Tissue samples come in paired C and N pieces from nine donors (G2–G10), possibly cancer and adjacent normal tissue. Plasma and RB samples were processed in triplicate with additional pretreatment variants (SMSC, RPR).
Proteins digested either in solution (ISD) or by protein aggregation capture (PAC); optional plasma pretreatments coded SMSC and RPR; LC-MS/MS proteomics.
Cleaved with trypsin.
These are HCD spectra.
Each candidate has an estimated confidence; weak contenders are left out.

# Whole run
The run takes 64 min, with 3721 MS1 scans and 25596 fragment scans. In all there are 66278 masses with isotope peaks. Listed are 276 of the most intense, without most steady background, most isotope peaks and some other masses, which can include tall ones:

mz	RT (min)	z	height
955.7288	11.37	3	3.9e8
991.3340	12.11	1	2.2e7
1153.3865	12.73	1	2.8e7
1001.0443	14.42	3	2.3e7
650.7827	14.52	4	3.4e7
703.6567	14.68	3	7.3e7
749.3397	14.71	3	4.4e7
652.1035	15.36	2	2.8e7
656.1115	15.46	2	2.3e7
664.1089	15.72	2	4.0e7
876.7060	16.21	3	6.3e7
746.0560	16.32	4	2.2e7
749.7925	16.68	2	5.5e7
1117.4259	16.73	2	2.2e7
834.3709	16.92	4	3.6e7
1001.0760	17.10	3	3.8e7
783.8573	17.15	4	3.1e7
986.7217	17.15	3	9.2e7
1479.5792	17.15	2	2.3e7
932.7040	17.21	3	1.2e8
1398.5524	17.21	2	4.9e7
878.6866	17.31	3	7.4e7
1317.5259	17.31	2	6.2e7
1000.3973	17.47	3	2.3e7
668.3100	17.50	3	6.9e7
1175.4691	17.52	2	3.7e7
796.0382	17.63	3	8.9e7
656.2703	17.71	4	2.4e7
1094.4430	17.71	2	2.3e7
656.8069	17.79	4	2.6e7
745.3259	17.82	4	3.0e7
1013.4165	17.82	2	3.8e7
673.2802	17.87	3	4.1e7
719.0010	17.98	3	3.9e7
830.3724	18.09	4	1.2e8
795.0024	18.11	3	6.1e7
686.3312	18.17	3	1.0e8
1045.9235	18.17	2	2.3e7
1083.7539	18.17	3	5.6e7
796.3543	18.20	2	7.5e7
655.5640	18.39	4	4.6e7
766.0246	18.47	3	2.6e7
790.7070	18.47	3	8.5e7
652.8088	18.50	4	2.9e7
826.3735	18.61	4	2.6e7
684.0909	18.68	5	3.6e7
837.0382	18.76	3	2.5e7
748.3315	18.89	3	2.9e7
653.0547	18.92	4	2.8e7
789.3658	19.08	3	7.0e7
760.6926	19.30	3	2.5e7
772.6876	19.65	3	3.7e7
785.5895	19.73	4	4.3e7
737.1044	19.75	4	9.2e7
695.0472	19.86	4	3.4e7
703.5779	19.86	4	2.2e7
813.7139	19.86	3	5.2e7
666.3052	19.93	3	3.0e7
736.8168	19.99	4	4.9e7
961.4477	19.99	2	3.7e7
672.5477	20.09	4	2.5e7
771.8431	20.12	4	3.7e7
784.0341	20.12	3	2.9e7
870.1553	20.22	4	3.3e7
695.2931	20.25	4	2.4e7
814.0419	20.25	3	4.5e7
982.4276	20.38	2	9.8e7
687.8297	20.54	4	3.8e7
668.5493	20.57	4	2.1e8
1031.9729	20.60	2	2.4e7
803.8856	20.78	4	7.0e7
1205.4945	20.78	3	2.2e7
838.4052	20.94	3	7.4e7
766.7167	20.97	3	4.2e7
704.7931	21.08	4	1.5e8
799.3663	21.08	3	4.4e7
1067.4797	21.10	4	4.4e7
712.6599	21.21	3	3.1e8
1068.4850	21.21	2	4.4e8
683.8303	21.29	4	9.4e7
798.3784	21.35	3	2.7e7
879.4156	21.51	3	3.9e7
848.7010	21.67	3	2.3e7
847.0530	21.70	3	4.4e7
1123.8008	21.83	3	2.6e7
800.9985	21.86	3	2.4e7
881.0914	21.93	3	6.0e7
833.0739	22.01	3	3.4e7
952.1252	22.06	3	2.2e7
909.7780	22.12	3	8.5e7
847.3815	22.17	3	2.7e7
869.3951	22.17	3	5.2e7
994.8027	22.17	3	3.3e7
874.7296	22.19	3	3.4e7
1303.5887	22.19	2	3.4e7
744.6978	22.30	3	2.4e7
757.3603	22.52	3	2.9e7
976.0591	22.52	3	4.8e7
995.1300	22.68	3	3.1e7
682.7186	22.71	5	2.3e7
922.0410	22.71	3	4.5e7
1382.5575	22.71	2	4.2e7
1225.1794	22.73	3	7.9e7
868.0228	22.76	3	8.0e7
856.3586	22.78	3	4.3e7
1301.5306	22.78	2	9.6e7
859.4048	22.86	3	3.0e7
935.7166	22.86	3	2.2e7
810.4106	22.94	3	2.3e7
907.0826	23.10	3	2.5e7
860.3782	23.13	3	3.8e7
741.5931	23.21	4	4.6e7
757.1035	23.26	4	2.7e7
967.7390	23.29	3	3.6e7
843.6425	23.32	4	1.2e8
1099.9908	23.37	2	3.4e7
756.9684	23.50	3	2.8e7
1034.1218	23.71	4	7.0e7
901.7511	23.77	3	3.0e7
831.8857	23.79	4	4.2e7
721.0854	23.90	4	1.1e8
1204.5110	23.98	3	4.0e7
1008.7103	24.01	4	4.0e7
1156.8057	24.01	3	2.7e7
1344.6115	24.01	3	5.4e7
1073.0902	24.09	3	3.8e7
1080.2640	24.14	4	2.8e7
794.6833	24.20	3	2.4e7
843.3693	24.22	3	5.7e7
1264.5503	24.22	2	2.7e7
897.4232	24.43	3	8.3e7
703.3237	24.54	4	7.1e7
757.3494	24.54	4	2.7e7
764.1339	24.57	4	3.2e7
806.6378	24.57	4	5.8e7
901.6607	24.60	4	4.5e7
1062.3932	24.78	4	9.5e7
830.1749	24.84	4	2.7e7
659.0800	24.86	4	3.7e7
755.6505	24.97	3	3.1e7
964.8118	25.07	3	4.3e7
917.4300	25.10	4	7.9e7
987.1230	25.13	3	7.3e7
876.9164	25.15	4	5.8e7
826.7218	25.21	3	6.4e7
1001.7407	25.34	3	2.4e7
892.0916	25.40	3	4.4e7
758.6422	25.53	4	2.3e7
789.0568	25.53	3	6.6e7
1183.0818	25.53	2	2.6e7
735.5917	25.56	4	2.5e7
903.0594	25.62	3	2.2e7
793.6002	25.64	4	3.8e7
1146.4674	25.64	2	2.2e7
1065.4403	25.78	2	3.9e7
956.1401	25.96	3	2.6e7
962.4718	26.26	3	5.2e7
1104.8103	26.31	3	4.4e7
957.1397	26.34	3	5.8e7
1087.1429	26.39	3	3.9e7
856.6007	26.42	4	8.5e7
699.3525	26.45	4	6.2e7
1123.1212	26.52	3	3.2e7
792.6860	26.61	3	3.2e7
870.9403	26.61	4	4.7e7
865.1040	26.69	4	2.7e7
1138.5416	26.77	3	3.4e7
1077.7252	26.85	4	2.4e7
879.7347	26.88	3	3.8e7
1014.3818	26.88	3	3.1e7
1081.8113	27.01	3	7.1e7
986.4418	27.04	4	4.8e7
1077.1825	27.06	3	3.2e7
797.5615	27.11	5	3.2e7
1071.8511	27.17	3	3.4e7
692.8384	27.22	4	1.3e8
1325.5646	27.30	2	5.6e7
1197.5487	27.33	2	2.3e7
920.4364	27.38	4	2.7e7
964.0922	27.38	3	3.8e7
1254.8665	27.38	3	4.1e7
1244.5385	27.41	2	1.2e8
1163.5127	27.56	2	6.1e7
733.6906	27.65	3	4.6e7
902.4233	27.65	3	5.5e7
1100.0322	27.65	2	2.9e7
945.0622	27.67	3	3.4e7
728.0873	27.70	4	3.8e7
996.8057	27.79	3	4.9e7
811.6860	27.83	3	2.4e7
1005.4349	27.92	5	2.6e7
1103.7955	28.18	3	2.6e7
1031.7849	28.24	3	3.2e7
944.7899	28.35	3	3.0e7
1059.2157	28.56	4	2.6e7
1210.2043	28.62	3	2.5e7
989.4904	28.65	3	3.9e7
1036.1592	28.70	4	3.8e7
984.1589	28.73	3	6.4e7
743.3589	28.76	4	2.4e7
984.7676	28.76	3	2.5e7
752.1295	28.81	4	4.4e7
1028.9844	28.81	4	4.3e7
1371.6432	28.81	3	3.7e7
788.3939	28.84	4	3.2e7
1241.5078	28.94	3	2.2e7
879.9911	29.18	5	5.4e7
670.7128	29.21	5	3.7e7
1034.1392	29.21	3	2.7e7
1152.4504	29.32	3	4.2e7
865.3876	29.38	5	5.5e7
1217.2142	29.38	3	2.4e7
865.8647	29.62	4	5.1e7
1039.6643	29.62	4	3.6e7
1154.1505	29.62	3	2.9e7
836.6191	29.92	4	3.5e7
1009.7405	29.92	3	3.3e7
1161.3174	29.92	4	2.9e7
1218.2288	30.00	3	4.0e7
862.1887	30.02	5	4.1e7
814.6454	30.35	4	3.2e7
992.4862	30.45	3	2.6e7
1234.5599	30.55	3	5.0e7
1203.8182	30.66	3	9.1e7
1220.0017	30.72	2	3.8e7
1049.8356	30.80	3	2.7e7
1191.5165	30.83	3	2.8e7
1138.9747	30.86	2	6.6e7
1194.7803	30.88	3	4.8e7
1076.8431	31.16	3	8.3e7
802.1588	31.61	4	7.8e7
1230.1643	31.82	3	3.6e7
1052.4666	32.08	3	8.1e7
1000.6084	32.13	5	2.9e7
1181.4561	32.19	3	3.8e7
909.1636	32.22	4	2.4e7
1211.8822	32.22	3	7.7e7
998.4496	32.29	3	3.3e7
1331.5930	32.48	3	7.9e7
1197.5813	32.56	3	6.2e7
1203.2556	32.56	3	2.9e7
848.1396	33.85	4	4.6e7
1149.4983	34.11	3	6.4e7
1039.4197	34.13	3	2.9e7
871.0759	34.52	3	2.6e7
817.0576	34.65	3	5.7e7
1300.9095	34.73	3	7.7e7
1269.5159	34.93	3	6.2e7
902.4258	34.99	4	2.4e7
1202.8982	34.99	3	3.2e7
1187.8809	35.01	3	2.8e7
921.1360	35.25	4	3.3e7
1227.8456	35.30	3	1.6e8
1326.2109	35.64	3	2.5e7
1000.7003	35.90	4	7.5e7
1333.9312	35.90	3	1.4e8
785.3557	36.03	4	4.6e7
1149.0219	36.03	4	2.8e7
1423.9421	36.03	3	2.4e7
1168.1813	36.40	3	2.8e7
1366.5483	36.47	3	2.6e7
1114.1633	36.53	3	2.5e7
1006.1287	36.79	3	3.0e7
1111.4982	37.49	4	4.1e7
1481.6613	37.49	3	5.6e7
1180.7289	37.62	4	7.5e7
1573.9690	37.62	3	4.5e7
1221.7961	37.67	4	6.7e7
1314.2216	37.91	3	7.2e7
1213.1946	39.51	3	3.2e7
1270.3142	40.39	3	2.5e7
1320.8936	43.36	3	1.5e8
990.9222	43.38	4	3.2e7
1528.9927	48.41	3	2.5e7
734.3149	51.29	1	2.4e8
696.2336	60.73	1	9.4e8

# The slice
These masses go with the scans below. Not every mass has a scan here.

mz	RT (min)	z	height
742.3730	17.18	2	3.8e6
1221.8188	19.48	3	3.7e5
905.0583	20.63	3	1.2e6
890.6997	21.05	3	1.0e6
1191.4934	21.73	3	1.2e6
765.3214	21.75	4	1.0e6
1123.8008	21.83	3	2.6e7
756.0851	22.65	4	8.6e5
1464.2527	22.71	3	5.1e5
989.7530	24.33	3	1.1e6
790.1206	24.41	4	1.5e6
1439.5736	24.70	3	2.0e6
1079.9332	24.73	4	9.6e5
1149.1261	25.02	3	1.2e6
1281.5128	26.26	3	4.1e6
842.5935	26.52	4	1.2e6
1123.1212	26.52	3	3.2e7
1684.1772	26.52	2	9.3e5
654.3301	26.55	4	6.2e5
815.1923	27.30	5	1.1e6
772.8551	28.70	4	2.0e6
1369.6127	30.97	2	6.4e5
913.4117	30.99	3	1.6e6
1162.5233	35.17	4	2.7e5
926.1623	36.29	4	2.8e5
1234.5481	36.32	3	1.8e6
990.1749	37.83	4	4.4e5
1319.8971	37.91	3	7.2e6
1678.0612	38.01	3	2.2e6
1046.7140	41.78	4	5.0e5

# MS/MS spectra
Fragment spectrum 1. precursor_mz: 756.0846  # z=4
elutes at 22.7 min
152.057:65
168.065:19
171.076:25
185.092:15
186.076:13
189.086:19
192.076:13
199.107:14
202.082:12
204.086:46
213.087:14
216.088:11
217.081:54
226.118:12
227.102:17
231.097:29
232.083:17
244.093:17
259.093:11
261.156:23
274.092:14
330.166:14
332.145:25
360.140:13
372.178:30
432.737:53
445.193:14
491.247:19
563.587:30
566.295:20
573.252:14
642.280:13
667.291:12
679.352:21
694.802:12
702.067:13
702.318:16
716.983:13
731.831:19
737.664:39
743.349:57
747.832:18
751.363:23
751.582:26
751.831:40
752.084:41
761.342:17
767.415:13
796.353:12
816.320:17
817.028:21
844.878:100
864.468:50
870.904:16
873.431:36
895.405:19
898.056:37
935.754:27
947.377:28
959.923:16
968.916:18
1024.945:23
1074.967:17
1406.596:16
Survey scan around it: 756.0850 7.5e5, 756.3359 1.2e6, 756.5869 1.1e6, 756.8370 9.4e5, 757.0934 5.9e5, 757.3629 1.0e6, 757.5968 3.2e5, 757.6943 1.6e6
Shortlist:
1) TDLDQSNVTEETPEGEEHHPVADTENK (90%)
Annotated peaks: 844.878 [y15 2+]; 217.081 [b2]; 752.084 [parent-NH3 4+ isotope]; 751.831 [parent-NH3 4+]; 898.056 [y24 3+]; 873.431 [y8]; 372.178 [internal HHP]; 563.587 [y15 3+]; 935.754 [y25 3+]; 751.582 [parent-H2O 4+]; 261.156 [y2]; 817.028 [y22 3+]; 491.247 [y4]; 189.086 [a2]; 731.831 [y13 2+]; 895.405 [y16 2+]; 702.318 [y25 4+ isotope]; 959.923 [y17 2+]; 330.166 [b3]; 445.193 [b4]; 573.252 [b5]; 642.280 [b6-H2O]; 702.067 [y25 4+]; 360.140 [internal TEE]; 796.353 [y14 2+]; 694.802 [y12-NH3 2+]

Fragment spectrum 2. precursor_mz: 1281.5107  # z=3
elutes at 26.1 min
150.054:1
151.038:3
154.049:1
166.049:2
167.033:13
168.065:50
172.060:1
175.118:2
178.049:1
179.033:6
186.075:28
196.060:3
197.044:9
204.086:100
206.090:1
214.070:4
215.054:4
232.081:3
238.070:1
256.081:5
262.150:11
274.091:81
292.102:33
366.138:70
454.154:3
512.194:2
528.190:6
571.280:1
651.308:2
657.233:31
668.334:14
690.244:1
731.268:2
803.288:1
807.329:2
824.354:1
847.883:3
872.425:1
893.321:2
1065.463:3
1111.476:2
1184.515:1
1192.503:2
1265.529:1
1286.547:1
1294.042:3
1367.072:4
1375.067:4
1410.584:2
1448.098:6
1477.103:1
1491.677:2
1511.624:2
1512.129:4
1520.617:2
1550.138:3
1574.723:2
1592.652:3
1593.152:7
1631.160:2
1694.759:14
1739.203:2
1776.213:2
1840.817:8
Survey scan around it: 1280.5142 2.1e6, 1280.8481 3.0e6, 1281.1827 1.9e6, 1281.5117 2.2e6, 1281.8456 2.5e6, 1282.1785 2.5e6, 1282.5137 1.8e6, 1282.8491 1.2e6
Shortlist:
1) FEN[+2350.8304]QTGFPPPDSR (90%)
Annotated peaks: 204.086 [HexNAc]; 274.091 [NeuAc-H2O]; 366.138 [HexHexNAc]; 168.065 [HexNAc-2H2O]; 292.102 [NeuAc]; 657.233 [HexHexNAcNeuAc]; 186.075 [HexNAc-H2O]; 668.334 [y6]; 1694.759 [Y1]; 262.150 [y2]; 1840.817 [Y1+Fuc]; 528.190 [Hex2HexNAc]; 847.883 [Y1 2+]; 651.308 [y6-NH3]; 1491.677 [Y0]; 175.118 [y1]; 512.194 [HexHexNAcFuc]; 807.329 [b7-NH3]; 1192.503 [Y5 2+]; 1111.476 [Y4 2+]; 571.280 [y5]; 872.425 [y8]; 824.354 [b7]

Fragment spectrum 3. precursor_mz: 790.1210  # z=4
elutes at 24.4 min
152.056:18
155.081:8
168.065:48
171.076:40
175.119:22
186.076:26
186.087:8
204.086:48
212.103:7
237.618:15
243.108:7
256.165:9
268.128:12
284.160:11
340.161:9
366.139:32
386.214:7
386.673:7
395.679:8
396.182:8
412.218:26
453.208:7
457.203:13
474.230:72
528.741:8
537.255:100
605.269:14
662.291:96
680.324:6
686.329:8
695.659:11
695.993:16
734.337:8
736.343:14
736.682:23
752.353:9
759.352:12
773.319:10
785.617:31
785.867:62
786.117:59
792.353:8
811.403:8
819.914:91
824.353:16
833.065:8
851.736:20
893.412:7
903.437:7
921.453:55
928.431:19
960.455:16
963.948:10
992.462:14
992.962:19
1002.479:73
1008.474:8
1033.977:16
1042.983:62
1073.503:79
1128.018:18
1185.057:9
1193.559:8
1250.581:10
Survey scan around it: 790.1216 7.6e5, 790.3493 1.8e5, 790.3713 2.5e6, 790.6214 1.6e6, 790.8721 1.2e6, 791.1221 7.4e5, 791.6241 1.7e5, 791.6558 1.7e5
Shortlist:
1) GGAGPP[+15.9949]GP[+15.9949]EGGKGAAGPP[+15.9949]GPP[+15.9949]GAAGTP[+15.9949]GLQGMP[+15.9949]GER (45%)
2) GGAGP[+15.9949]P[+15.9949]GPEGGKGAAGPP[+15.9949]GPP[+15.9949]GAAGTP[+15.9949]GLQGMP[+15.9949]GER (10%)
Annotated peaks, assuming the first: 537.255 [y10 2+]; 662.291 [y6]; 1073.503 [y10]; 474.230 [y4]; 1042.983 [b26 2+]; 785.867 [parent-NH3 4+]; 786.117 [parent-NH3 4+ isotope]; 171.076 [internal P[+15.9949]G]; 785.617 [parent-H2O 4+]; 412.218 [internal P[+15.9949]GLQ]; 175.119 [y1]; 928.431 [b23 2+]; 992.962 [b25 2+ isotope]; 1128.018 [b28 2+]; 1033.977 [b26-H2O 2+]; 960.455 [y9]; 237.618 [y4 2+]; 605.269 [y5]; 992.462 [b25 2+]; 457.203 [y4-NH3]; 759.352 [b19 2+]; 268.128 [internal GPP[+15.9949]]; 284.160 [internal P[+15.9949]GL]; 773.319 [y7-NH3]; 963.948 [b24 2+]; 1250.581 [b16]; 340.161 [b5]; 528.741 [y10-NH3 2+]; 396.182 [y7 2+ isotope]; 395.679 [y7 2+]; 1193.559 [b15]; 186.087 [b3]; 155.081 [internal GP]; 386.673 [y7-H2O 2+]; 453.208 [b6]; 243.108 [b4]; 903.437 [y8]

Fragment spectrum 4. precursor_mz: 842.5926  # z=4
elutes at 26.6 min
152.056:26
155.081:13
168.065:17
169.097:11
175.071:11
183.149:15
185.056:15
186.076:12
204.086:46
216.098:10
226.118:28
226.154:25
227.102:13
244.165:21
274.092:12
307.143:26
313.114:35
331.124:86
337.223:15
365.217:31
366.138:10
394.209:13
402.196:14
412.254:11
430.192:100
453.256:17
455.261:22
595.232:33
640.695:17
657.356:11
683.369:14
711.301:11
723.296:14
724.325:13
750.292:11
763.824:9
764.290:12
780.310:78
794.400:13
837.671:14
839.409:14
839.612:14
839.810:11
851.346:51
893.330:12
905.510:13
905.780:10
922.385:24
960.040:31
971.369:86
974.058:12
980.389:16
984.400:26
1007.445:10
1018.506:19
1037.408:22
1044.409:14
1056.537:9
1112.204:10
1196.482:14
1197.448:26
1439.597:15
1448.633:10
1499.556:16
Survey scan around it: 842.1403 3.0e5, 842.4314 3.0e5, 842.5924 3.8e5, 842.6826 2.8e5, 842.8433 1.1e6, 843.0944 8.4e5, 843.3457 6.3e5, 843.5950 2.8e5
Shortlist:
1) DSQVPGPIGC[+57.0215]NC[+57.0215]DPQGSVSSQC[+57.0215]DAAGQC[+57.0215]QC[+57.0215]K (90%)
Annotated peaks: 430.192 [b4]; 331.124 [b3]; 780.310 [y6]; 851.346 [y7]; 313.114 [b3-H2O]; 595.232 [y4]; 365.217 [internal PGPI]; 226.118 [internal PQ]; 307.143 [y2]; 984.400 [y18 2+]; 1197.448 [y10]; 922.385 [y8]; 1037.408 [y9]; 1499.556 [y13]; 185.056 [b2-H2O]; 723.296 [y5]; 402.196 [a4]; 794.400 [b8]; 155.081 [internal PG]; 175.071 [a2]; 750.292 [y13 2+]; 216.098 [internal SQ]

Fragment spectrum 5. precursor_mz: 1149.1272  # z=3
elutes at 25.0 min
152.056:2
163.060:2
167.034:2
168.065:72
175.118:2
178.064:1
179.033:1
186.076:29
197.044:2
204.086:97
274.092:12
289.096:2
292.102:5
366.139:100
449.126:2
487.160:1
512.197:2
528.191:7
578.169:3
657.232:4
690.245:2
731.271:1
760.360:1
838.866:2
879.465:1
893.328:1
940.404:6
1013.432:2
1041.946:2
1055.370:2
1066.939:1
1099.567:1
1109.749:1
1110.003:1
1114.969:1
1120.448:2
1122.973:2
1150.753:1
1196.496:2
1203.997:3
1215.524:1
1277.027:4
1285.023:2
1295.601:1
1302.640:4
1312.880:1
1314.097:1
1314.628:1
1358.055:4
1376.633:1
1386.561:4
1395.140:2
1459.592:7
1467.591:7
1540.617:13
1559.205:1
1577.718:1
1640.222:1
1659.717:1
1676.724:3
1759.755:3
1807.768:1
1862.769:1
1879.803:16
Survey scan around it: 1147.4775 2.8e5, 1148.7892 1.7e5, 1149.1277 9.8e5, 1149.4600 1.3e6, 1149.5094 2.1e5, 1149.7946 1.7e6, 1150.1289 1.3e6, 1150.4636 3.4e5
Shortlist:
1) C[+57.0215]QC[+57.0215]EPGFQLGPNNR with an N-glycan of about 1769 Da, composition not settled (90%)
Annotated peaks: 366.139 [HexHexNAc]; 204.086 [HexNAc]; 168.065 [HexNAc-2H2O]; 186.076 [HexNAc-H2O]; 1879.803 [Y1]; 528.191 [Hex2HexNAc]; 940.404 [Y1 2+]; 1676.724 [Y0]; 578.169 [b4]; 1203.997 [Y4 2+]; 1013.432 [Y1+Fuc 2+]; 838.866 [Y0 2+]; 289.096 [b2]; 1285.023 [Y5 2+]; 1120.448 [b9]; 1122.973 [Y3 2+]; 512.197 [HexHexNAcFuc]; 449.126 [b3]; 1041.946 [Y2 2+]; 175.118 [y1]; 1099.567 [y10]; 1114.969 [Y2+Fuc 2+]

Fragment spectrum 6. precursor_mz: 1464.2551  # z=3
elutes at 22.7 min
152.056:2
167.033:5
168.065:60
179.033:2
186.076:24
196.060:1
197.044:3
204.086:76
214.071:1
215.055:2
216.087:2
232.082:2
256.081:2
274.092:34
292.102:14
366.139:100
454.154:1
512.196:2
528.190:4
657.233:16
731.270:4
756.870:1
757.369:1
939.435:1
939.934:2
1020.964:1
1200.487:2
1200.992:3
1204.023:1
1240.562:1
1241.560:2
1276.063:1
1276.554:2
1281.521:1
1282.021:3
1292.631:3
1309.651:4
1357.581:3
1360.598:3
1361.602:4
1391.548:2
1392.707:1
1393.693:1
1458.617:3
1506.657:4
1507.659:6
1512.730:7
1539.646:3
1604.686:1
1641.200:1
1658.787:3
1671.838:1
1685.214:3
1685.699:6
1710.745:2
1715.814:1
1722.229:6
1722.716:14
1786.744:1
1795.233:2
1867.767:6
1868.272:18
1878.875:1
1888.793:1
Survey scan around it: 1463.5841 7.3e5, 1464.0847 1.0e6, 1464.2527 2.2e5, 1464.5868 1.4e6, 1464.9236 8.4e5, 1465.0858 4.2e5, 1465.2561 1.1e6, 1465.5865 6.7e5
Shortlist: unidentified

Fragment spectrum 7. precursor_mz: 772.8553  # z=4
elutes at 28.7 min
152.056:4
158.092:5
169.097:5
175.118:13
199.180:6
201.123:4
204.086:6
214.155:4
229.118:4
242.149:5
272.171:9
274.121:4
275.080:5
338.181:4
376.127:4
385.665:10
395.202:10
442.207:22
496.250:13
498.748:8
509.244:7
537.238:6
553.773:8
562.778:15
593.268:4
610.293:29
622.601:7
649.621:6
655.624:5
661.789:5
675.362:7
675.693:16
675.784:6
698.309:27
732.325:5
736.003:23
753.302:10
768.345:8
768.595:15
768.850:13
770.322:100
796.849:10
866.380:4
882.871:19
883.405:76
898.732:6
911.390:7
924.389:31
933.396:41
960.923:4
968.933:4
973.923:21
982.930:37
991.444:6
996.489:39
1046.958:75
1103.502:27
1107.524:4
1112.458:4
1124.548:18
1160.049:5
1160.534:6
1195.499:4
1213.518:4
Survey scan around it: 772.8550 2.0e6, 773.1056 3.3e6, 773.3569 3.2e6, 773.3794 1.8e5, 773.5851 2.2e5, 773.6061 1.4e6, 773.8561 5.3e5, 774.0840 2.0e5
Shortlist:
1) VENGHSESSGQTHLEGDTVQIIC[+57.0215]NTGYR (99%)
Annotated peaks: 770.322 [y6]; 883.405 [y7]; 1046.958 [b20 2+]; 933.396 [b18 2+]; 996.489 [y8]; 982.930 [b19 2+]; 924.389 [b18-H2O 2+]; 610.293 [y5]; 1103.502 [b21 2+]; 698.309 [b20 3+]; 736.003 [b21 3+]; 442.207 [y7 2+]; 973.923 [b19-H2O 2+]; 882.871 [b17 2+]; 1124.548 [y9]; 562.778 [y9 2+]; 768.595 [parent-NH3 4+]; 496.250 [y4]; 175.118 [y1]; 768.850 [parent-NH3 4+ isotope]; 385.665 [y6 2+]; 796.849 [b15 2+]; 395.202 [y3]; 498.748 [y8 2+]; 768.345 [parent-H2O 4+]; 553.773 [y9-H2O 2+]; 622.601 [b18 3+]; 509.244 [a5]; 537.238 [b5]; 675.784 [b13 2+]; 898.732 [b25 3+]; 732.325 [b14 2+]; 1160.049 [b22 2+]; 275.080 [internal C[+57.0215]N]; 655.624 [b19 3+]; 242.149 [internal QI]; 158.092 [y1-NH3]; 201.123 [a2]; 593.268 [y5-NH3]; 376.127 [internal C[+57.0215]NT]; 229.118 [b2]; 1195.499 [b12-H2O]; 1112.458 [b11]; 274.121 [internal IC[+57.0215]]; 1107.524 [y9-NH3]; 338.181 [y2]; 866.380 [y7-NH3]; 214.155 [internal QI-CO]

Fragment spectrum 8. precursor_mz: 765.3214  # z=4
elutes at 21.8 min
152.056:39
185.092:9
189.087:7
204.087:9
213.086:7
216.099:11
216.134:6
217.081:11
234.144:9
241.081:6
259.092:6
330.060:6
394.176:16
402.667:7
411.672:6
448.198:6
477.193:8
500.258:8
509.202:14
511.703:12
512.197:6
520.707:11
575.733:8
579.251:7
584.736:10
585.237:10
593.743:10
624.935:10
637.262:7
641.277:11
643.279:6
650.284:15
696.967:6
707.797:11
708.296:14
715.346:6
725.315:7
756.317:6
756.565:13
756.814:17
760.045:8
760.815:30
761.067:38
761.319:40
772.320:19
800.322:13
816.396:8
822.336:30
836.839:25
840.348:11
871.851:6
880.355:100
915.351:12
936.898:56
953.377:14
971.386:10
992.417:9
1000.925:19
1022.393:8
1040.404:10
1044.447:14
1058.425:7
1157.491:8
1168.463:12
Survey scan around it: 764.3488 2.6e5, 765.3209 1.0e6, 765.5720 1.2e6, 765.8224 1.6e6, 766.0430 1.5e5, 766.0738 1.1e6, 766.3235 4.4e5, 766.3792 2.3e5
Shortlist:
1) ETQTHENMSQLSEEEQNKDYQDC[+57.0215]SK (99%)
Annotated peaks: 880.355 [y14 2+]; 936.898 [y15 2+]; 761.319 [parent-NH3 4+ isotope]; 761.067 [parent-NH3 4+]; 822.336 [b7-H2O]; 760.815 [parent-H2O 4+]; 836.839 [y13 2+]; 1000.925 [y16 2+]; 772.320 [y12 2+]; 394.176 [y3]; 650.284 [b11 2+]; 953.377 [b8-H2O]; 708.296 [b6-H2O]; 509.202 [y4]; 1044.447 [y17 2+]; 800.322 [y6]; 1168.463 [b10-H2O]; 915.351 [y7]; 217.081 [internal SE]; 707.797 [y11 2+]; 641.277 [b11-H2O 2+]; 520.707 [b9-H2O 2+]; 216.099 [internal SQ]; 840.348 [b7]; 1040.404 [b9-H2O]; 585.237 [b10-NH3 2+]; 593.743 [b10 2+]; 584.736 [b10-H2O 2+]; 971.386 [b8]; 624.935 [y15 3+]; 234.144 [y2]; 992.417 [y16-NH3 2+]; 1157.491 [y9]; 477.193 [b8-H2O 2+]; 213.086 [b2-H2O]; 1058.425 [b9]; 189.087 [internal SE-CO]; 637.262 [y5]; 579.251 [y9 2+]; 259.092 [internal EE]; 241.081 [internal EE-H2O]; 216.134 [y2-H2O]; 411.672 [b7-H2O 2+]; 871.851 [y14-NH3 2+]; 643.279 [y10 2+]

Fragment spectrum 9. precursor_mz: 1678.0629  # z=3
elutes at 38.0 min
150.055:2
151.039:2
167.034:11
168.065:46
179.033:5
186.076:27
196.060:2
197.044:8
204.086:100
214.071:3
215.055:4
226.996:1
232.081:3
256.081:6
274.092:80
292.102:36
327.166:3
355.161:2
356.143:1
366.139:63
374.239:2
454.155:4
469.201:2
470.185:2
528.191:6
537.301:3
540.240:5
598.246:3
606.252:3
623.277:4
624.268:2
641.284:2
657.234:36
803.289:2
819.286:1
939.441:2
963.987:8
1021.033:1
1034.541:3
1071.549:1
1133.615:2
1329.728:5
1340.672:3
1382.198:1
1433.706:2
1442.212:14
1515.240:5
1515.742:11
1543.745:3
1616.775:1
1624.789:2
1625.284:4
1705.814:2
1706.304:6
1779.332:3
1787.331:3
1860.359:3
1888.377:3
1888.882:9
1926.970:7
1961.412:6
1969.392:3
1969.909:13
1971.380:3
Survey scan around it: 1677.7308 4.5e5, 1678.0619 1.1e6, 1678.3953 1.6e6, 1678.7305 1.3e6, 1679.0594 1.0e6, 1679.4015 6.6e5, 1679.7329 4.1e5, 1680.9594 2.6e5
Shortlist: unknown

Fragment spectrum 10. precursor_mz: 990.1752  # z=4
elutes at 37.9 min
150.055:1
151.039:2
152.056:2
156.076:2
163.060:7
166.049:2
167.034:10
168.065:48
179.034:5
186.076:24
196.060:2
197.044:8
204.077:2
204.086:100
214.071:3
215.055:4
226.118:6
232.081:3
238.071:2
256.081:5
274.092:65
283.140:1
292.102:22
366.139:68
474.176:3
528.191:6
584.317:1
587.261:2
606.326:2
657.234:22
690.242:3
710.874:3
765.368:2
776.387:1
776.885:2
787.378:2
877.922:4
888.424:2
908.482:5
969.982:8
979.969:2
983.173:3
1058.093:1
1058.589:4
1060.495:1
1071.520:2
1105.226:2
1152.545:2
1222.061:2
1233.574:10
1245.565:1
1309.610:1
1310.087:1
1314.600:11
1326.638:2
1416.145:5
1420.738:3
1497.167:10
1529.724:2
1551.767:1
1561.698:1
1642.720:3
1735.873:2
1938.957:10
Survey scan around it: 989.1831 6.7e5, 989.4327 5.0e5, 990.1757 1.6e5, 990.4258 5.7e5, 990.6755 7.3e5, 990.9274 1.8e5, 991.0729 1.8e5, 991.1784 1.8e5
Shortlist:
1) ALPQPQNVTSLLGC[+57.0215]TH with an N-glycan of about 2222 Da, composition not settled (90%)
Annotated peaks: 204.086 [HexNAc]; 366.139 [HexHexNAc]; 274.092 [NeuAc-H2O]; 168.065 [HexNAc-2H2O]; 186.076 [HexNAc-H2O]; 292.102 [NeuAc]; 657.234 [HexHexNAcNeuAc]; 1314.600 [Y5 2+]; 1938.957 [Y1]; 1233.574 [Y4 2+]; 969.982 [Y1 2+]; 226.118 [internal PQ]; 528.191 [Hex2HexNAc]; 474.176 [y4]; 1735.873 [Y0]; 1152.545 [Y3 2+]; 888.424 [y8]; 1071.520 [Y2 2+]; 587.261 [y5]; 156.076 [y1]; 1326.638 [y12]; 787.378 [y7]; 776.885 [y14 2+ isotope]; 1551.767 [y14]; 776.387 [y14 2+]; 1309.610 [y12-NH3]

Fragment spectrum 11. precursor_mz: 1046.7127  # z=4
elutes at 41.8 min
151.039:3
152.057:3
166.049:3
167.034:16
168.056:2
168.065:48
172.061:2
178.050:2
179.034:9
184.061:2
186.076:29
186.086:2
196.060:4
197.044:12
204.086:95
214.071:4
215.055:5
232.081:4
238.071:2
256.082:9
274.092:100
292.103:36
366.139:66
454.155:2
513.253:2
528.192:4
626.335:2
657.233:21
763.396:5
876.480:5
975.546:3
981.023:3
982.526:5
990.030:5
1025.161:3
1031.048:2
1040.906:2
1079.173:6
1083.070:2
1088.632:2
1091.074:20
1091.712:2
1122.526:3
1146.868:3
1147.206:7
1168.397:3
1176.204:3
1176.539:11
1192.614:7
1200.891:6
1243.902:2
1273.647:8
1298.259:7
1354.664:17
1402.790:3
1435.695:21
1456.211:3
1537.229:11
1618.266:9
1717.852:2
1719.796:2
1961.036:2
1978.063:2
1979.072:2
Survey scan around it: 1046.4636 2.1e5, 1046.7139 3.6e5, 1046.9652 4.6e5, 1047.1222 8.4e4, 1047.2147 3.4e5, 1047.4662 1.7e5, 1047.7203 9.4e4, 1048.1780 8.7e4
Shortlist:
1) NSFN[+2204.7724]ISNLLVLHLSHNR isolated at M+1 (90%)
Annotated peaks: 274.092 [NeuAc-H2O]; 204.086 [HexNAc]; 366.139 [HexHexNAc]; 168.065 [HexNAc-2H2O]; 292.103 [NeuAc]; 186.076 [HexNAc-H2O]; 1435.695 [Y5 2+]; 657.233 [HexHexNAcNeuAc]; 1091.074 [Y1 2+]; 1354.664 [Y4 2+]; 1273.647 [Y3 2+]; 1192.614 [Y2 2+]; 763.396 [y6]; 876.480 [y7]; 528.192 [Hex2HexNAc]; 1402.790 [y12]; 975.546 [y8]; 1979.072 [Y0 isotope]; 513.253 [y4]; 626.335 [y5]; 1088.632 [y9]; 1978.063 [Y0]

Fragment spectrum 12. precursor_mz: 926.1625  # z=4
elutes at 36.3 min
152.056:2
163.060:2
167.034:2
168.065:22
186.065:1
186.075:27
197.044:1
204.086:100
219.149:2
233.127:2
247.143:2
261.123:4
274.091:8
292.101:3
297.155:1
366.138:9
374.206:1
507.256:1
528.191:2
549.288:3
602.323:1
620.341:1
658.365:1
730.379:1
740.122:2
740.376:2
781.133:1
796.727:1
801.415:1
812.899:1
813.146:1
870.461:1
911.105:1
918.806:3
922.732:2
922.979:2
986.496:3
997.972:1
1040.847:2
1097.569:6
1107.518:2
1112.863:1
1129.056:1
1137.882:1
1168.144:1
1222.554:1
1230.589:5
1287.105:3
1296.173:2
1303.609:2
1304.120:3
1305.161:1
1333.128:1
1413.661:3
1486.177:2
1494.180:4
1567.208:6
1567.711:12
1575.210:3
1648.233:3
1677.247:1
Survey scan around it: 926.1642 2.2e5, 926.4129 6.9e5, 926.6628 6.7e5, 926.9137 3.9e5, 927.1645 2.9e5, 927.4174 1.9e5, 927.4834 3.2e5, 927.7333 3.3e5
Shortlist:
1) VFPYISVMVNNGSLSYDHSK carrying about 1445 Da of N-glycan of unsettled composition (90%)
Annotated peaks: 204.086 [HexNAc]; 186.075 [HexNAc-H2O]; 168.065 [HexNAc-2H2O]; 366.138 [HexHexNAc]; 1230.589 [Y1 2+]; 261.123 [internal PY]; 1494.180 [Y4 2+]; 1575.210 [Y5 2+]; 1107.518 [y10]; 1303.609 [y12-NH3]; 247.143 [b2]; 233.127 [internal PY-CO]; 219.149 [a2]; 528.191 [Hex2HexNAc]; 374.206 [internal PYI]; 602.323 [b5-H2O]; 620.341 [b5]; 1129.056 [Y0 2+]; 507.256 [b4]

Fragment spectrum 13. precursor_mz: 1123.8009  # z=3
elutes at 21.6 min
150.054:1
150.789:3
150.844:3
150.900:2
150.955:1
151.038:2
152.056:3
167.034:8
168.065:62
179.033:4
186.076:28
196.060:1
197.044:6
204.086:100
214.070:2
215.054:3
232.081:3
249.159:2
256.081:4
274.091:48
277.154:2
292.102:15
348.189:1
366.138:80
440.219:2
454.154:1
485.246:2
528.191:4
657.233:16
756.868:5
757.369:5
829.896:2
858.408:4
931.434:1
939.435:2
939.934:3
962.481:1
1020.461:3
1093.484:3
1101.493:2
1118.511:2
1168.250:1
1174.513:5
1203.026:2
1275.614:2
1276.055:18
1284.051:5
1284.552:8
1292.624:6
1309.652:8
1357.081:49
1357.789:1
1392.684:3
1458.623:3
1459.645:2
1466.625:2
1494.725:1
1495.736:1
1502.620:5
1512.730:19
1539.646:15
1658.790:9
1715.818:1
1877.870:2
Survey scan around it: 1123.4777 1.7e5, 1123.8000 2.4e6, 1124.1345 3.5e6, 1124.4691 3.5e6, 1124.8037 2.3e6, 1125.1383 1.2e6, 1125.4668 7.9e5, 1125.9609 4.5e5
Shortlist:
1) YLYLASN[+2059.7349]HSNK (90%)
Annotated peaks: 204.086 [HexNAc]; 366.138 [HexHexNAc]; 168.065 [HexNAc-2H2O]; 274.091 [NeuAc-H2O]; 186.076 [HexNAc-H2O]; 1512.730 [Y1]; 657.233 [HexHexNAcNeuAc]; 292.102 [NeuAc]; 1658.790 [Y1+Fuc]; 1309.652 [Y0]; 757.369 [y7]; 756.868 [Y1 2+]; 858.408 [Y2 2+]; 528.191 [Hex2HexNAc]; 1020.461 [Y4 2+]; 939.934 [Y3 2+ isotope]; 485.246 [y4]; 249.159 [a2]; 829.896 [Y1+Fuc 2+]; 1101.493 [Y5 2+]; 277.154 [b2]; 939.435 [Y3 2+]; 1877.870 [Y3]; 440.219 [b3]; 1715.818 [Y2]; 348.189 [y3]; 962.481 [b8]; 931.434 [Y2+Fuc 2+]

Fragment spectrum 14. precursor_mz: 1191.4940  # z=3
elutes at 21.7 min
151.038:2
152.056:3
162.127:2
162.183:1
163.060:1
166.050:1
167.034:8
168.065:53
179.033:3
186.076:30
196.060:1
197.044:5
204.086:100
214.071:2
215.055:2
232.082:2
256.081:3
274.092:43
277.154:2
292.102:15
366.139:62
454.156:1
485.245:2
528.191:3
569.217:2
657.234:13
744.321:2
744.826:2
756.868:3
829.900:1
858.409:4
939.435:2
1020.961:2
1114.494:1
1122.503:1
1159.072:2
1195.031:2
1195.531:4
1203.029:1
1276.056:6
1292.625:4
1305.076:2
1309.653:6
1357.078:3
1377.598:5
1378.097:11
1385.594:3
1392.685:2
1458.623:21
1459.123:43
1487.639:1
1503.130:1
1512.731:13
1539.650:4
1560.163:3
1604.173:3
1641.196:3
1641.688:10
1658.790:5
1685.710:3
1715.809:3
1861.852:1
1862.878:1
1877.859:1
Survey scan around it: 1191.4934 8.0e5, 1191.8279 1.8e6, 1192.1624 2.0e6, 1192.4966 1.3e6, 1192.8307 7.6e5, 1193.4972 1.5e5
Shortlist:
1) YLYLASN[+2262.8143]HSNK (90%)
Annotated peaks: 204.086 [HexNAc]; 366.139 [HexHexNAc]; 168.065 [HexNAc-2H2O]; 274.092 [NeuAc-H2O]; 186.076 [HexNAc-H2O]; 292.102 [NeuAc]; 1512.731 [Y1]; 657.234 [HexHexNAcNeuAc]; 1309.653 [Y0]; 1658.790 [Y1+Fuc]; 858.409 [Y2 2+]; 528.191 [Hex2HexNAc]; 756.868 [Y1 2+]; 1715.809 [Y2]; 277.154 [b2]; 939.435 [Y3 2+]; 485.245 [y4]; 1877.859 [Y3]; 829.900 [Y1+Fuc 2+]; 1861.852 [Y2+Fuc]

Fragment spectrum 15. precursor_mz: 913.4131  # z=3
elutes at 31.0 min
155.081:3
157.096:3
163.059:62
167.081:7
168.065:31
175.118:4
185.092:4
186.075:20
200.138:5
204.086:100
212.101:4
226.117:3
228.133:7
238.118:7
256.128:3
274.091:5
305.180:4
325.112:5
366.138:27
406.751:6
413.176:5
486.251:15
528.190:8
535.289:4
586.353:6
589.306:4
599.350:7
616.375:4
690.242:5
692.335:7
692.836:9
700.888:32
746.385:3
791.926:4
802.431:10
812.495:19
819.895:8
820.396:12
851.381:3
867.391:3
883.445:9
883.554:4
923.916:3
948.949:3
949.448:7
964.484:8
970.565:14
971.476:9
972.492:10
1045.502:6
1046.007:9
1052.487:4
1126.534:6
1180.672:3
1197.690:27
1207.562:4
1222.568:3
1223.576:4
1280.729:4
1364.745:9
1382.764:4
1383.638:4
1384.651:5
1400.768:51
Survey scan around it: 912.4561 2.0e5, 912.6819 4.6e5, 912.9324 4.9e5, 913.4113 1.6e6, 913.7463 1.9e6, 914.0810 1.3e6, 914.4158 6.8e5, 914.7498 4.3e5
Shortlist:
1) NLSAPVTLNLR plus an N-glycan near 1541 Da; its composition is open (90%)
Annotated peaks: 204.086 [HexNAc]; 1400.768 [Y1]; 700.888 [Y1 2+]; 168.065 [HexNAc-2H2O]; 366.138 [HexHexNAc]; 1197.690 [Y0]; 186.075 [HexNAc-H2O]; 812.495 [y7]; 970.565 [y9]; 802.431 [Y2 2+]; 883.445 [Y3 2+]; 1046.007 [Y5 2+ isotope]; 964.484 [Y4 2+]; 528.190 [Hex2HexNAc]; 228.133 [b2]; 238.118 [internal SAP-H2O]; 599.350 [y5-NH3]; 1045.502 [Y5 2+]; 406.751 [y7 2+]; 200.138 [a2]; 535.289 [Y2 3+]; 589.306 [Y3 3+]; 616.375 [y5]; 175.118 [y1]; 256.128 [internal SAP]

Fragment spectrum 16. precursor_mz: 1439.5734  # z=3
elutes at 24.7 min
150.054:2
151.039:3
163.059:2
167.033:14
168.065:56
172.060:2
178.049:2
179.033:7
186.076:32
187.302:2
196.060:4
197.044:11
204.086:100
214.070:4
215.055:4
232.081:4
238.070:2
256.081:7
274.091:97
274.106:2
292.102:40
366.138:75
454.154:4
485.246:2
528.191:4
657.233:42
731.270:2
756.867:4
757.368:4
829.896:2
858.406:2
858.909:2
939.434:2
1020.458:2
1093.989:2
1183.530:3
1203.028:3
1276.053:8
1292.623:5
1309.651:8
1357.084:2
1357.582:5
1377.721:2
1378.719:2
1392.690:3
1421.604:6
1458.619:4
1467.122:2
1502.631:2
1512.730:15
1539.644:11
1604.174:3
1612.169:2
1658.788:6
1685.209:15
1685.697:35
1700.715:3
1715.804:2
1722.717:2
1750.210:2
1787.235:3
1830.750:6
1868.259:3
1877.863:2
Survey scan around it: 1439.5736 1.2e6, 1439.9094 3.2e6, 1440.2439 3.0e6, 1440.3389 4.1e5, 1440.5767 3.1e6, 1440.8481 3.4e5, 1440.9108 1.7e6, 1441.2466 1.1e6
Shortlist:
1) YLYLASN[+3007.0580]HSNK (90%)
Annotated peaks: 204.086 [HexNAc]; 274.091 [NeuAc-H2O]; 366.138 [HexHexNAc]; 168.065 [HexNAc-2H2O]; 657.233 [HexHexNAcNeuAc]; 292.102 [NeuAc]; 186.076 [HexNAc-H2O]; 1512.730 [Y1]; 1309.651 [Y0]; 1658.788 [Y1+Fuc]; 528.191 [Hex2HexNAc]; 757.368 [y7]; 756.867 [Y1 2+]; 939.434 [Y3 2+]; 858.909 [Y2 2+ isotope]; 829.896 [Y1+Fuc 2+]; 1877.863 [Y3]; 1715.804 [Y2]; 858.406 [Y2 2+]; 1020.458 [Y4 2+]; 485.246 [y4]

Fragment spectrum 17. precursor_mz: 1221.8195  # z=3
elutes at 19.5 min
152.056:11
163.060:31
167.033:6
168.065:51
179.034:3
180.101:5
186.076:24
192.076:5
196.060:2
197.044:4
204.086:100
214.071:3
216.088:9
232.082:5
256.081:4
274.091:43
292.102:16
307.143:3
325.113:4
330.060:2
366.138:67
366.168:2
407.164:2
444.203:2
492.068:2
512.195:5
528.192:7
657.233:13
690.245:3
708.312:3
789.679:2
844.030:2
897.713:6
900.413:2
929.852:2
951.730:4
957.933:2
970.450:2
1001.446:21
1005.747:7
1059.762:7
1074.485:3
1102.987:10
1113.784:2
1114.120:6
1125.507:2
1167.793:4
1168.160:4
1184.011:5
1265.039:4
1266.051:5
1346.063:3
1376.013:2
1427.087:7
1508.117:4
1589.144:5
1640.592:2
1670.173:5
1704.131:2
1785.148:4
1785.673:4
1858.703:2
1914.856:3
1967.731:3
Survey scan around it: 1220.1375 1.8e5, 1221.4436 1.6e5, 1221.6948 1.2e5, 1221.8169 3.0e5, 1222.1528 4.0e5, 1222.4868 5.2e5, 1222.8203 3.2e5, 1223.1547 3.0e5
Shortlist:
1) LM[+15.9949]STEASQNITYHC[+57.0215]K with an N-glycan of about 1865 Da, composition not settled (90%)
Annotated peaks: 204.086 [HexNAc]; 366.138 [HexHexNAc]; 168.065 [HexNAc-2H2O]; 186.076 [HexNAc-H2O]; 1001.446 [Y1 2+]; 1102.987 [Y2 2+]; 528.192 [Hex2HexNAc]; 897.713 [Y5 3+]; 1184.011 [Y3 2+]; 1265.039 [Y4 2+]; 708.312 [y5]; 1346.063 [Y5 2+]; 307.143 [y2]; 1074.485 [b10-NH3]; 444.203 [y3]; 789.679 [Y3 3+]

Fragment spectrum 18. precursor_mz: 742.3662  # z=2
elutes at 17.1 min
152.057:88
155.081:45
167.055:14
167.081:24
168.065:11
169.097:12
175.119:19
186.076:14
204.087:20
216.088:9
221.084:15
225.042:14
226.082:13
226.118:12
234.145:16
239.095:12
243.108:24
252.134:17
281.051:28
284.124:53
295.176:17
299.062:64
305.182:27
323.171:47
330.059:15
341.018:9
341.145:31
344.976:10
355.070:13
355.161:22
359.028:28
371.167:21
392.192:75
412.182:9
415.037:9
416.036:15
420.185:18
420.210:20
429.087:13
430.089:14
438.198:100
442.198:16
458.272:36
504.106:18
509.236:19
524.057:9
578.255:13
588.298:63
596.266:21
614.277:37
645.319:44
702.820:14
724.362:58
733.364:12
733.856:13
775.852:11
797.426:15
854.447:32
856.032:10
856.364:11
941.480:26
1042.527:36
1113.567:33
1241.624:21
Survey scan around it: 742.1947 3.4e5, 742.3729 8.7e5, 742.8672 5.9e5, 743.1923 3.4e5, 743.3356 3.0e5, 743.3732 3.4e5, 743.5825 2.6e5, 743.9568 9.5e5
Shortlist:
1) NQQATSGPNQPSVR (99%)
Annotated peaks: 458.272 [y4]; 1042.527 [y10]; 1113.567 [y11]; 854.447 [y8]; 941.480 [y9]; 243.108 [b2]; 1241.624 [y12]; 371.167 [b3]; 175.119 [y1]; 797.426 [y7]; 733.856 [parent-NH3 2+]; 226.082 [b2-NH3]; 733.364 [parent-H2O 2+]

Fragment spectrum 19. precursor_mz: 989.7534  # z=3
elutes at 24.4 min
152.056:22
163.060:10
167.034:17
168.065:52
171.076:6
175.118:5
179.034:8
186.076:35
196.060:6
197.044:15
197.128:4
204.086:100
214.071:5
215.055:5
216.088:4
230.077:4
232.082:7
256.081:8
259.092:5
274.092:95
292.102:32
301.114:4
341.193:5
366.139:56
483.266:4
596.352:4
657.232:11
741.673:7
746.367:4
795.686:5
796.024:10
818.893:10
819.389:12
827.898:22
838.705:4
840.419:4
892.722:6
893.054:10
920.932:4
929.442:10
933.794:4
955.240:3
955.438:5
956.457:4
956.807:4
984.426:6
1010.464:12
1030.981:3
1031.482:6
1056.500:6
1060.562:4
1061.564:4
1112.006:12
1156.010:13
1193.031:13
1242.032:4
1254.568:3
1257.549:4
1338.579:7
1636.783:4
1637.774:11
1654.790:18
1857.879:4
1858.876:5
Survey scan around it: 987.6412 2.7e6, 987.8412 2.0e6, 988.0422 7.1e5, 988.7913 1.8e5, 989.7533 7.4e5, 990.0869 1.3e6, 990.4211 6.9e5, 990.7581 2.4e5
Shortlist:
1) QLEEVT[+1312.4552]DEDIAAHGK (90%)
Annotated peaks: 204.086 [HexNAc]; 274.092 [NeuAc-H2O]; 366.139 [HexHexNAc]; 168.065 [HexNAc-2H2O]; 186.076 [HexNAc-H2O]; 292.102 [NeuAc]; 827.898 [Y0 2+]; 1654.790 [Y0]; 657.232 [HexHexNAcNeuAc]; 929.442 [Y1 2+]; 1056.500 [y10]; 341.193 [y3]; 1858.876 [Y1 isotope]; 259.092 [internal EE]; 955.438 [y9]; 1857.879 [Y1]; 483.266 [y5]; 840.419 [y8]; 596.352 [y6]

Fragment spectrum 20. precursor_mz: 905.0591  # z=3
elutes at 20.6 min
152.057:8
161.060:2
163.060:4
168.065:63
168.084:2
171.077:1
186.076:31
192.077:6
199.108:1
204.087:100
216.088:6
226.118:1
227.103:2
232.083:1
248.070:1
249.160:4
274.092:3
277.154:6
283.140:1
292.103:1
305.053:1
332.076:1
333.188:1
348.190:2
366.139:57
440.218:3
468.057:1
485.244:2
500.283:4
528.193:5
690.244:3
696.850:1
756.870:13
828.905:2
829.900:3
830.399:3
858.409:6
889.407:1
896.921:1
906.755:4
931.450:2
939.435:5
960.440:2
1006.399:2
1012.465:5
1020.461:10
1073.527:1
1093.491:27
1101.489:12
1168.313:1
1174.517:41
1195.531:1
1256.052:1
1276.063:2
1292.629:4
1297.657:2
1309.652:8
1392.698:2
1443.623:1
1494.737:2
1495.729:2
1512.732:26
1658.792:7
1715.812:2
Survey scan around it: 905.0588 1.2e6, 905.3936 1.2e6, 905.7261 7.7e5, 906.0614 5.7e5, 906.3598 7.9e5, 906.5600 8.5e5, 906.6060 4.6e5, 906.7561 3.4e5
Shortlist:
1) YLYLASNHSNK with an N-glycan of about 1404 Da, composition not settled (90%)
Annotated peaks: 204.087 [HexNAc]; 168.065 [HexNAc-2H2O]; 366.139 [HexHexNAc]; 186.076 [HexNAc-H2O]; 1512.732 [Y1]; 756.870 [Y1 2+]; 1101.489 [Y5 2+]; 1020.461 [Y4 2+]; 1309.652 [Y0]; 1658.792 [Y1+Fuc]; 277.154 [b2]; 858.409 [Y2 2+]; 528.193 [Hex2HexNAc]; 939.435 [Y3 2+]; 249.160 [a2]; 830.399 [Y1+Fuc 2+ isotope]; 440.218 [b3]; 829.900 [Y1+Fuc 2+]; 485.244 [y4]; 931.450 [Y2+Fuc 2+]; 1715.812 [Y2]; 348.190 [y3]

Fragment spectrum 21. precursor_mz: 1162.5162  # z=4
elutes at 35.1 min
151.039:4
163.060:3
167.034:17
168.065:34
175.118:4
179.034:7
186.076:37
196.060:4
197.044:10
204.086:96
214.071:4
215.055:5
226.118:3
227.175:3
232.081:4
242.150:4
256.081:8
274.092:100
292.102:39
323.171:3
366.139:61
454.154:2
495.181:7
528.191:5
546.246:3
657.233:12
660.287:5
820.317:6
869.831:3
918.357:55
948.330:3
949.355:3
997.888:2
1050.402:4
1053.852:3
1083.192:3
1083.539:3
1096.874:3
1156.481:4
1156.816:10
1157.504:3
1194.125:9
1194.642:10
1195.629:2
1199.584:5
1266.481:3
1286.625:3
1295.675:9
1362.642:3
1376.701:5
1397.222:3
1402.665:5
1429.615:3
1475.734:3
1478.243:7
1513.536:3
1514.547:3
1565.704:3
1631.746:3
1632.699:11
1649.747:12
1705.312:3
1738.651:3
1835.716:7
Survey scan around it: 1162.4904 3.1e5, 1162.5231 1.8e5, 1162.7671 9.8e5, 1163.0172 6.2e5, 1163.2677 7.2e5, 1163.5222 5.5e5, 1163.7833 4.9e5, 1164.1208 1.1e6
Shortlist: no confident match

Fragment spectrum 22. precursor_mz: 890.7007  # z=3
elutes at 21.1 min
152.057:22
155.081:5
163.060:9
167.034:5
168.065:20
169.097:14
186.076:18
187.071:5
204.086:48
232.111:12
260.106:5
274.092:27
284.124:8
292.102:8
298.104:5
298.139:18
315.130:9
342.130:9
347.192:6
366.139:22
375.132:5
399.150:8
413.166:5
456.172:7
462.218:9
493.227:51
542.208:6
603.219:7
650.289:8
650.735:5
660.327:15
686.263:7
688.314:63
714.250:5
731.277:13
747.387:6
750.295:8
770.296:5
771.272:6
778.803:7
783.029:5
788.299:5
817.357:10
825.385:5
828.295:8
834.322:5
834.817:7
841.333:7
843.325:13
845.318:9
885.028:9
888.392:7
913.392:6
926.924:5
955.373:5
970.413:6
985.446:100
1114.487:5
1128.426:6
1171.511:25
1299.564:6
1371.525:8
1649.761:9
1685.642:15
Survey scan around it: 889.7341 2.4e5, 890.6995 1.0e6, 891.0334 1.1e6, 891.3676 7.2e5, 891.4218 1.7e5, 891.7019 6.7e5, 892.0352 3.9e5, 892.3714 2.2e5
Shortlist:
1) C[+57.0215]VDNNQGGPGEDGAQGEPAEPEDAEK (99%)
Annotated peaks: 985.446 [y9]; 688.314 [y6]; 493.227 [y9 2+]; 1171.511 [y11]; 298.139 [internal EPA]; 1685.642 [b17]; 169.097 [internal PA]; 731.277 [b6]; 232.111 [a2]; 817.357 [y7]; 845.318 [b8]; 342.130 [internal PED]; 315.130 [internal QGE]; 462.218 [y4]; 885.028 [parent-NH3 3+]; 828.295 [b8-NH3]; 284.124 [internal PGE]; 1371.525 [b14]; 650.289 [y12 2+]; 399.150 [internal PGED]; 603.219 [b5]; 456.172 [internal PGEDG]; 888.392 [y8]; 1299.564 [y12]; 542.208 [internal PEDAE]; 347.192 [y3]; 771.272 [b7-NH3]; 1128.426 [b11]; 913.392 [y18 2+]; 970.413 [y20 2+]; 413.166 [internal PEDA]; 155.081 [internal GP]; 187.071 [internal GE]; 260.106 [b2]; 788.299 [b7]; 1114.487 [y10]; 714.250 [b6-NH3]; 375.132 [b3]

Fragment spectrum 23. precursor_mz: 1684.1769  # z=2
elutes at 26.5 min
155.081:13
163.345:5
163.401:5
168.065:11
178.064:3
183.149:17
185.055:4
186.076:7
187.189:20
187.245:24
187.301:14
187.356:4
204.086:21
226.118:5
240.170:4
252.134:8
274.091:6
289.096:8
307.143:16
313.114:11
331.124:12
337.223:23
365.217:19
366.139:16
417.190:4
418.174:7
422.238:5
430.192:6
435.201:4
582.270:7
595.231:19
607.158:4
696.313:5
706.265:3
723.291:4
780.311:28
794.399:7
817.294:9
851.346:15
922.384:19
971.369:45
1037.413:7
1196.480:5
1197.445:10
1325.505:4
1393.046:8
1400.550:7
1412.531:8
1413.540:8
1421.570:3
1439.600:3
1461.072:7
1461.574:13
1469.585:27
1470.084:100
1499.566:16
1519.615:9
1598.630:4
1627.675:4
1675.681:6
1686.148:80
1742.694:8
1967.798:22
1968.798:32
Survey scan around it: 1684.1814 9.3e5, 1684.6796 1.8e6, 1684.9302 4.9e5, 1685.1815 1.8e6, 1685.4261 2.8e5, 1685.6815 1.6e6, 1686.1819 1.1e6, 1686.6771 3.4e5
Same neutral mass as scan 4, in a different charge state and at about the same time. The peaks in common include that scan's y4, y5, y6, y7, y8, y9, y10 and y13.
Shortlist:
1) DSQVPGPIGC[+57.0215]NC[+57.0215]DPQGSVSSQC[+57.0215]DAAGQC[+57.0215]QC[+57.0215]K (99%)
Annotated peaks: 1968.798 [y18 isotope]; 780.311 [y6]; 1469.585 [y27 2+]; 1967.798 [y18]; 365.217 [internal PGPI]; 922.384 [y8]; 595.231 [y4]; 307.143 [y2]; 1499.566 [y13]; 851.346 [y7]; 1461.574 [y27-NH3 2+ isotope]; 331.124 [b3]; 313.114 [b3-H2O]; 1197.445 [y10]; 1742.694 [y16]; 1413.540 [y12 isotope]; 252.134 [internal PGP]; 1412.531 [y12]; 1400.550 [b13]; 418.174 [y3-NH3]; 1037.413 [y9]; 794.399 [b8]; 1461.072 [y27-NH3 2+]; 582.270 [internal PGPIGC[+57.0215]]; 430.192 [b4]; 422.238 [internal PGPIG]; 435.201 [y3]; 185.055 [b2-H2O]; 1598.630 [y14]; 417.190 [y3-H2O]; 723.291 [y5]; 1325.505 [y11]; 706.265 [y5-NH3]

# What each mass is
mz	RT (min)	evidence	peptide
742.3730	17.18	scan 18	NQQATSGPNQPSVR
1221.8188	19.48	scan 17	LM[+15.9949]STEASQNITYHC[+57.0215]K plus an N-glycan near 1865 Da; its composition is open
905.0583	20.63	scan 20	YLYLASNHSNK with an N-glycan of about 1404 Da, composition not settled
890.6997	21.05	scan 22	C[+57.0215]VDNNQGGPGEDGAQGEPAEPEDAEK
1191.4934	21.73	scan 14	YLYLASN[+2262.8143]HSNK
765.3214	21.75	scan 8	ETQTHENMSQLSEEEQNKDYQDC[+57.0215]SK
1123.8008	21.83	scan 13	YLYLASN[+2059.7349]HSNK
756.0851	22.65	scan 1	TDLDQSNVTEETPEGEEHHPVADTENK
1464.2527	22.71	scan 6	no label
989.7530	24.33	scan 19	QLEEVT[+1312.4552]DEDIAAHGK
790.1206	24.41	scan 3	GGAGPP[+15.9949]GP[+15.9949]EGGKGAAGPP[+15.9949]GPP[+15.9949]GAAGTP[+15.9949]GLQGMP[+15.9949]GER (only a guess)
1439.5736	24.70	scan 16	YLYLASN[+3007.0580]HSNK
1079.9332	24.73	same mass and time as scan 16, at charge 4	YLYLASN[+3007.0580]HSNK
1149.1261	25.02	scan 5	C[+57.0215]QC[+57.0215]EPGFQLGPNNR with an N-glycan of about 1769 Da, composition not settled
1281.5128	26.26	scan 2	FEN[+2350.8304]QTGFPPPDSR
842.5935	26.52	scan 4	DSQVPGPIGC[+57.0215]NC[+57.0215]DPQGSVSSQC[+57.0215]DAAGQC[+57.0215]QC[+57.0215]K
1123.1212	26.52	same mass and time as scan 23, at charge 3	DSQVPGPIGC[+57.0215]NC[+57.0215]DPQGSVSSQC[+57.0215]DAAGQC[+57.0215]QC[+57.0215]K
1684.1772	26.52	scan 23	DSQVPGPIGC[+57.0215]NC[+57.0215]DPQGSVSSQC[+57.0215]DAAGQC[+57.0215]QC[+57.0215]K
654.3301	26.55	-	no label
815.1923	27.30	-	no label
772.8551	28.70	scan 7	VENGHSESSGQTHLEGDTVQIIC[+57.0215]NTGYR
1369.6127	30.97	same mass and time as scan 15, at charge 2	NLSAPVTLNLR, glycosylated (about 1541 Da of glycan, composition uncertain)
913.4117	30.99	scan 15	NLSAPVTLNLR with an N-glycan of about 1541 Da, composition not settled
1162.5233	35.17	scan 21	no label
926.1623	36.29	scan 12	VFPYISVMVNNGSLSYDHSK with an N-glycan of about 1445 Da, composition not settled
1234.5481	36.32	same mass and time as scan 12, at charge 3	VFPYISVMVNNGSLSYDHSK, glycosylated (about 1445 Da of glycan, composition uncertain)
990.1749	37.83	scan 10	ALPQPQNVTSLLGC[+57.0215]TH with an N-glycan of about 2222 Da, composition not settled
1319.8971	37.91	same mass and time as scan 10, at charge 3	ALPQPQNVTSLLGC[+57.0215]TH with an N-glycan of about 2222 Da, composition not settled
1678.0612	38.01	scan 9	no label
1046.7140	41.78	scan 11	NSFN[+2204.7724]ISNLLVLHLSHNR isolated at M+1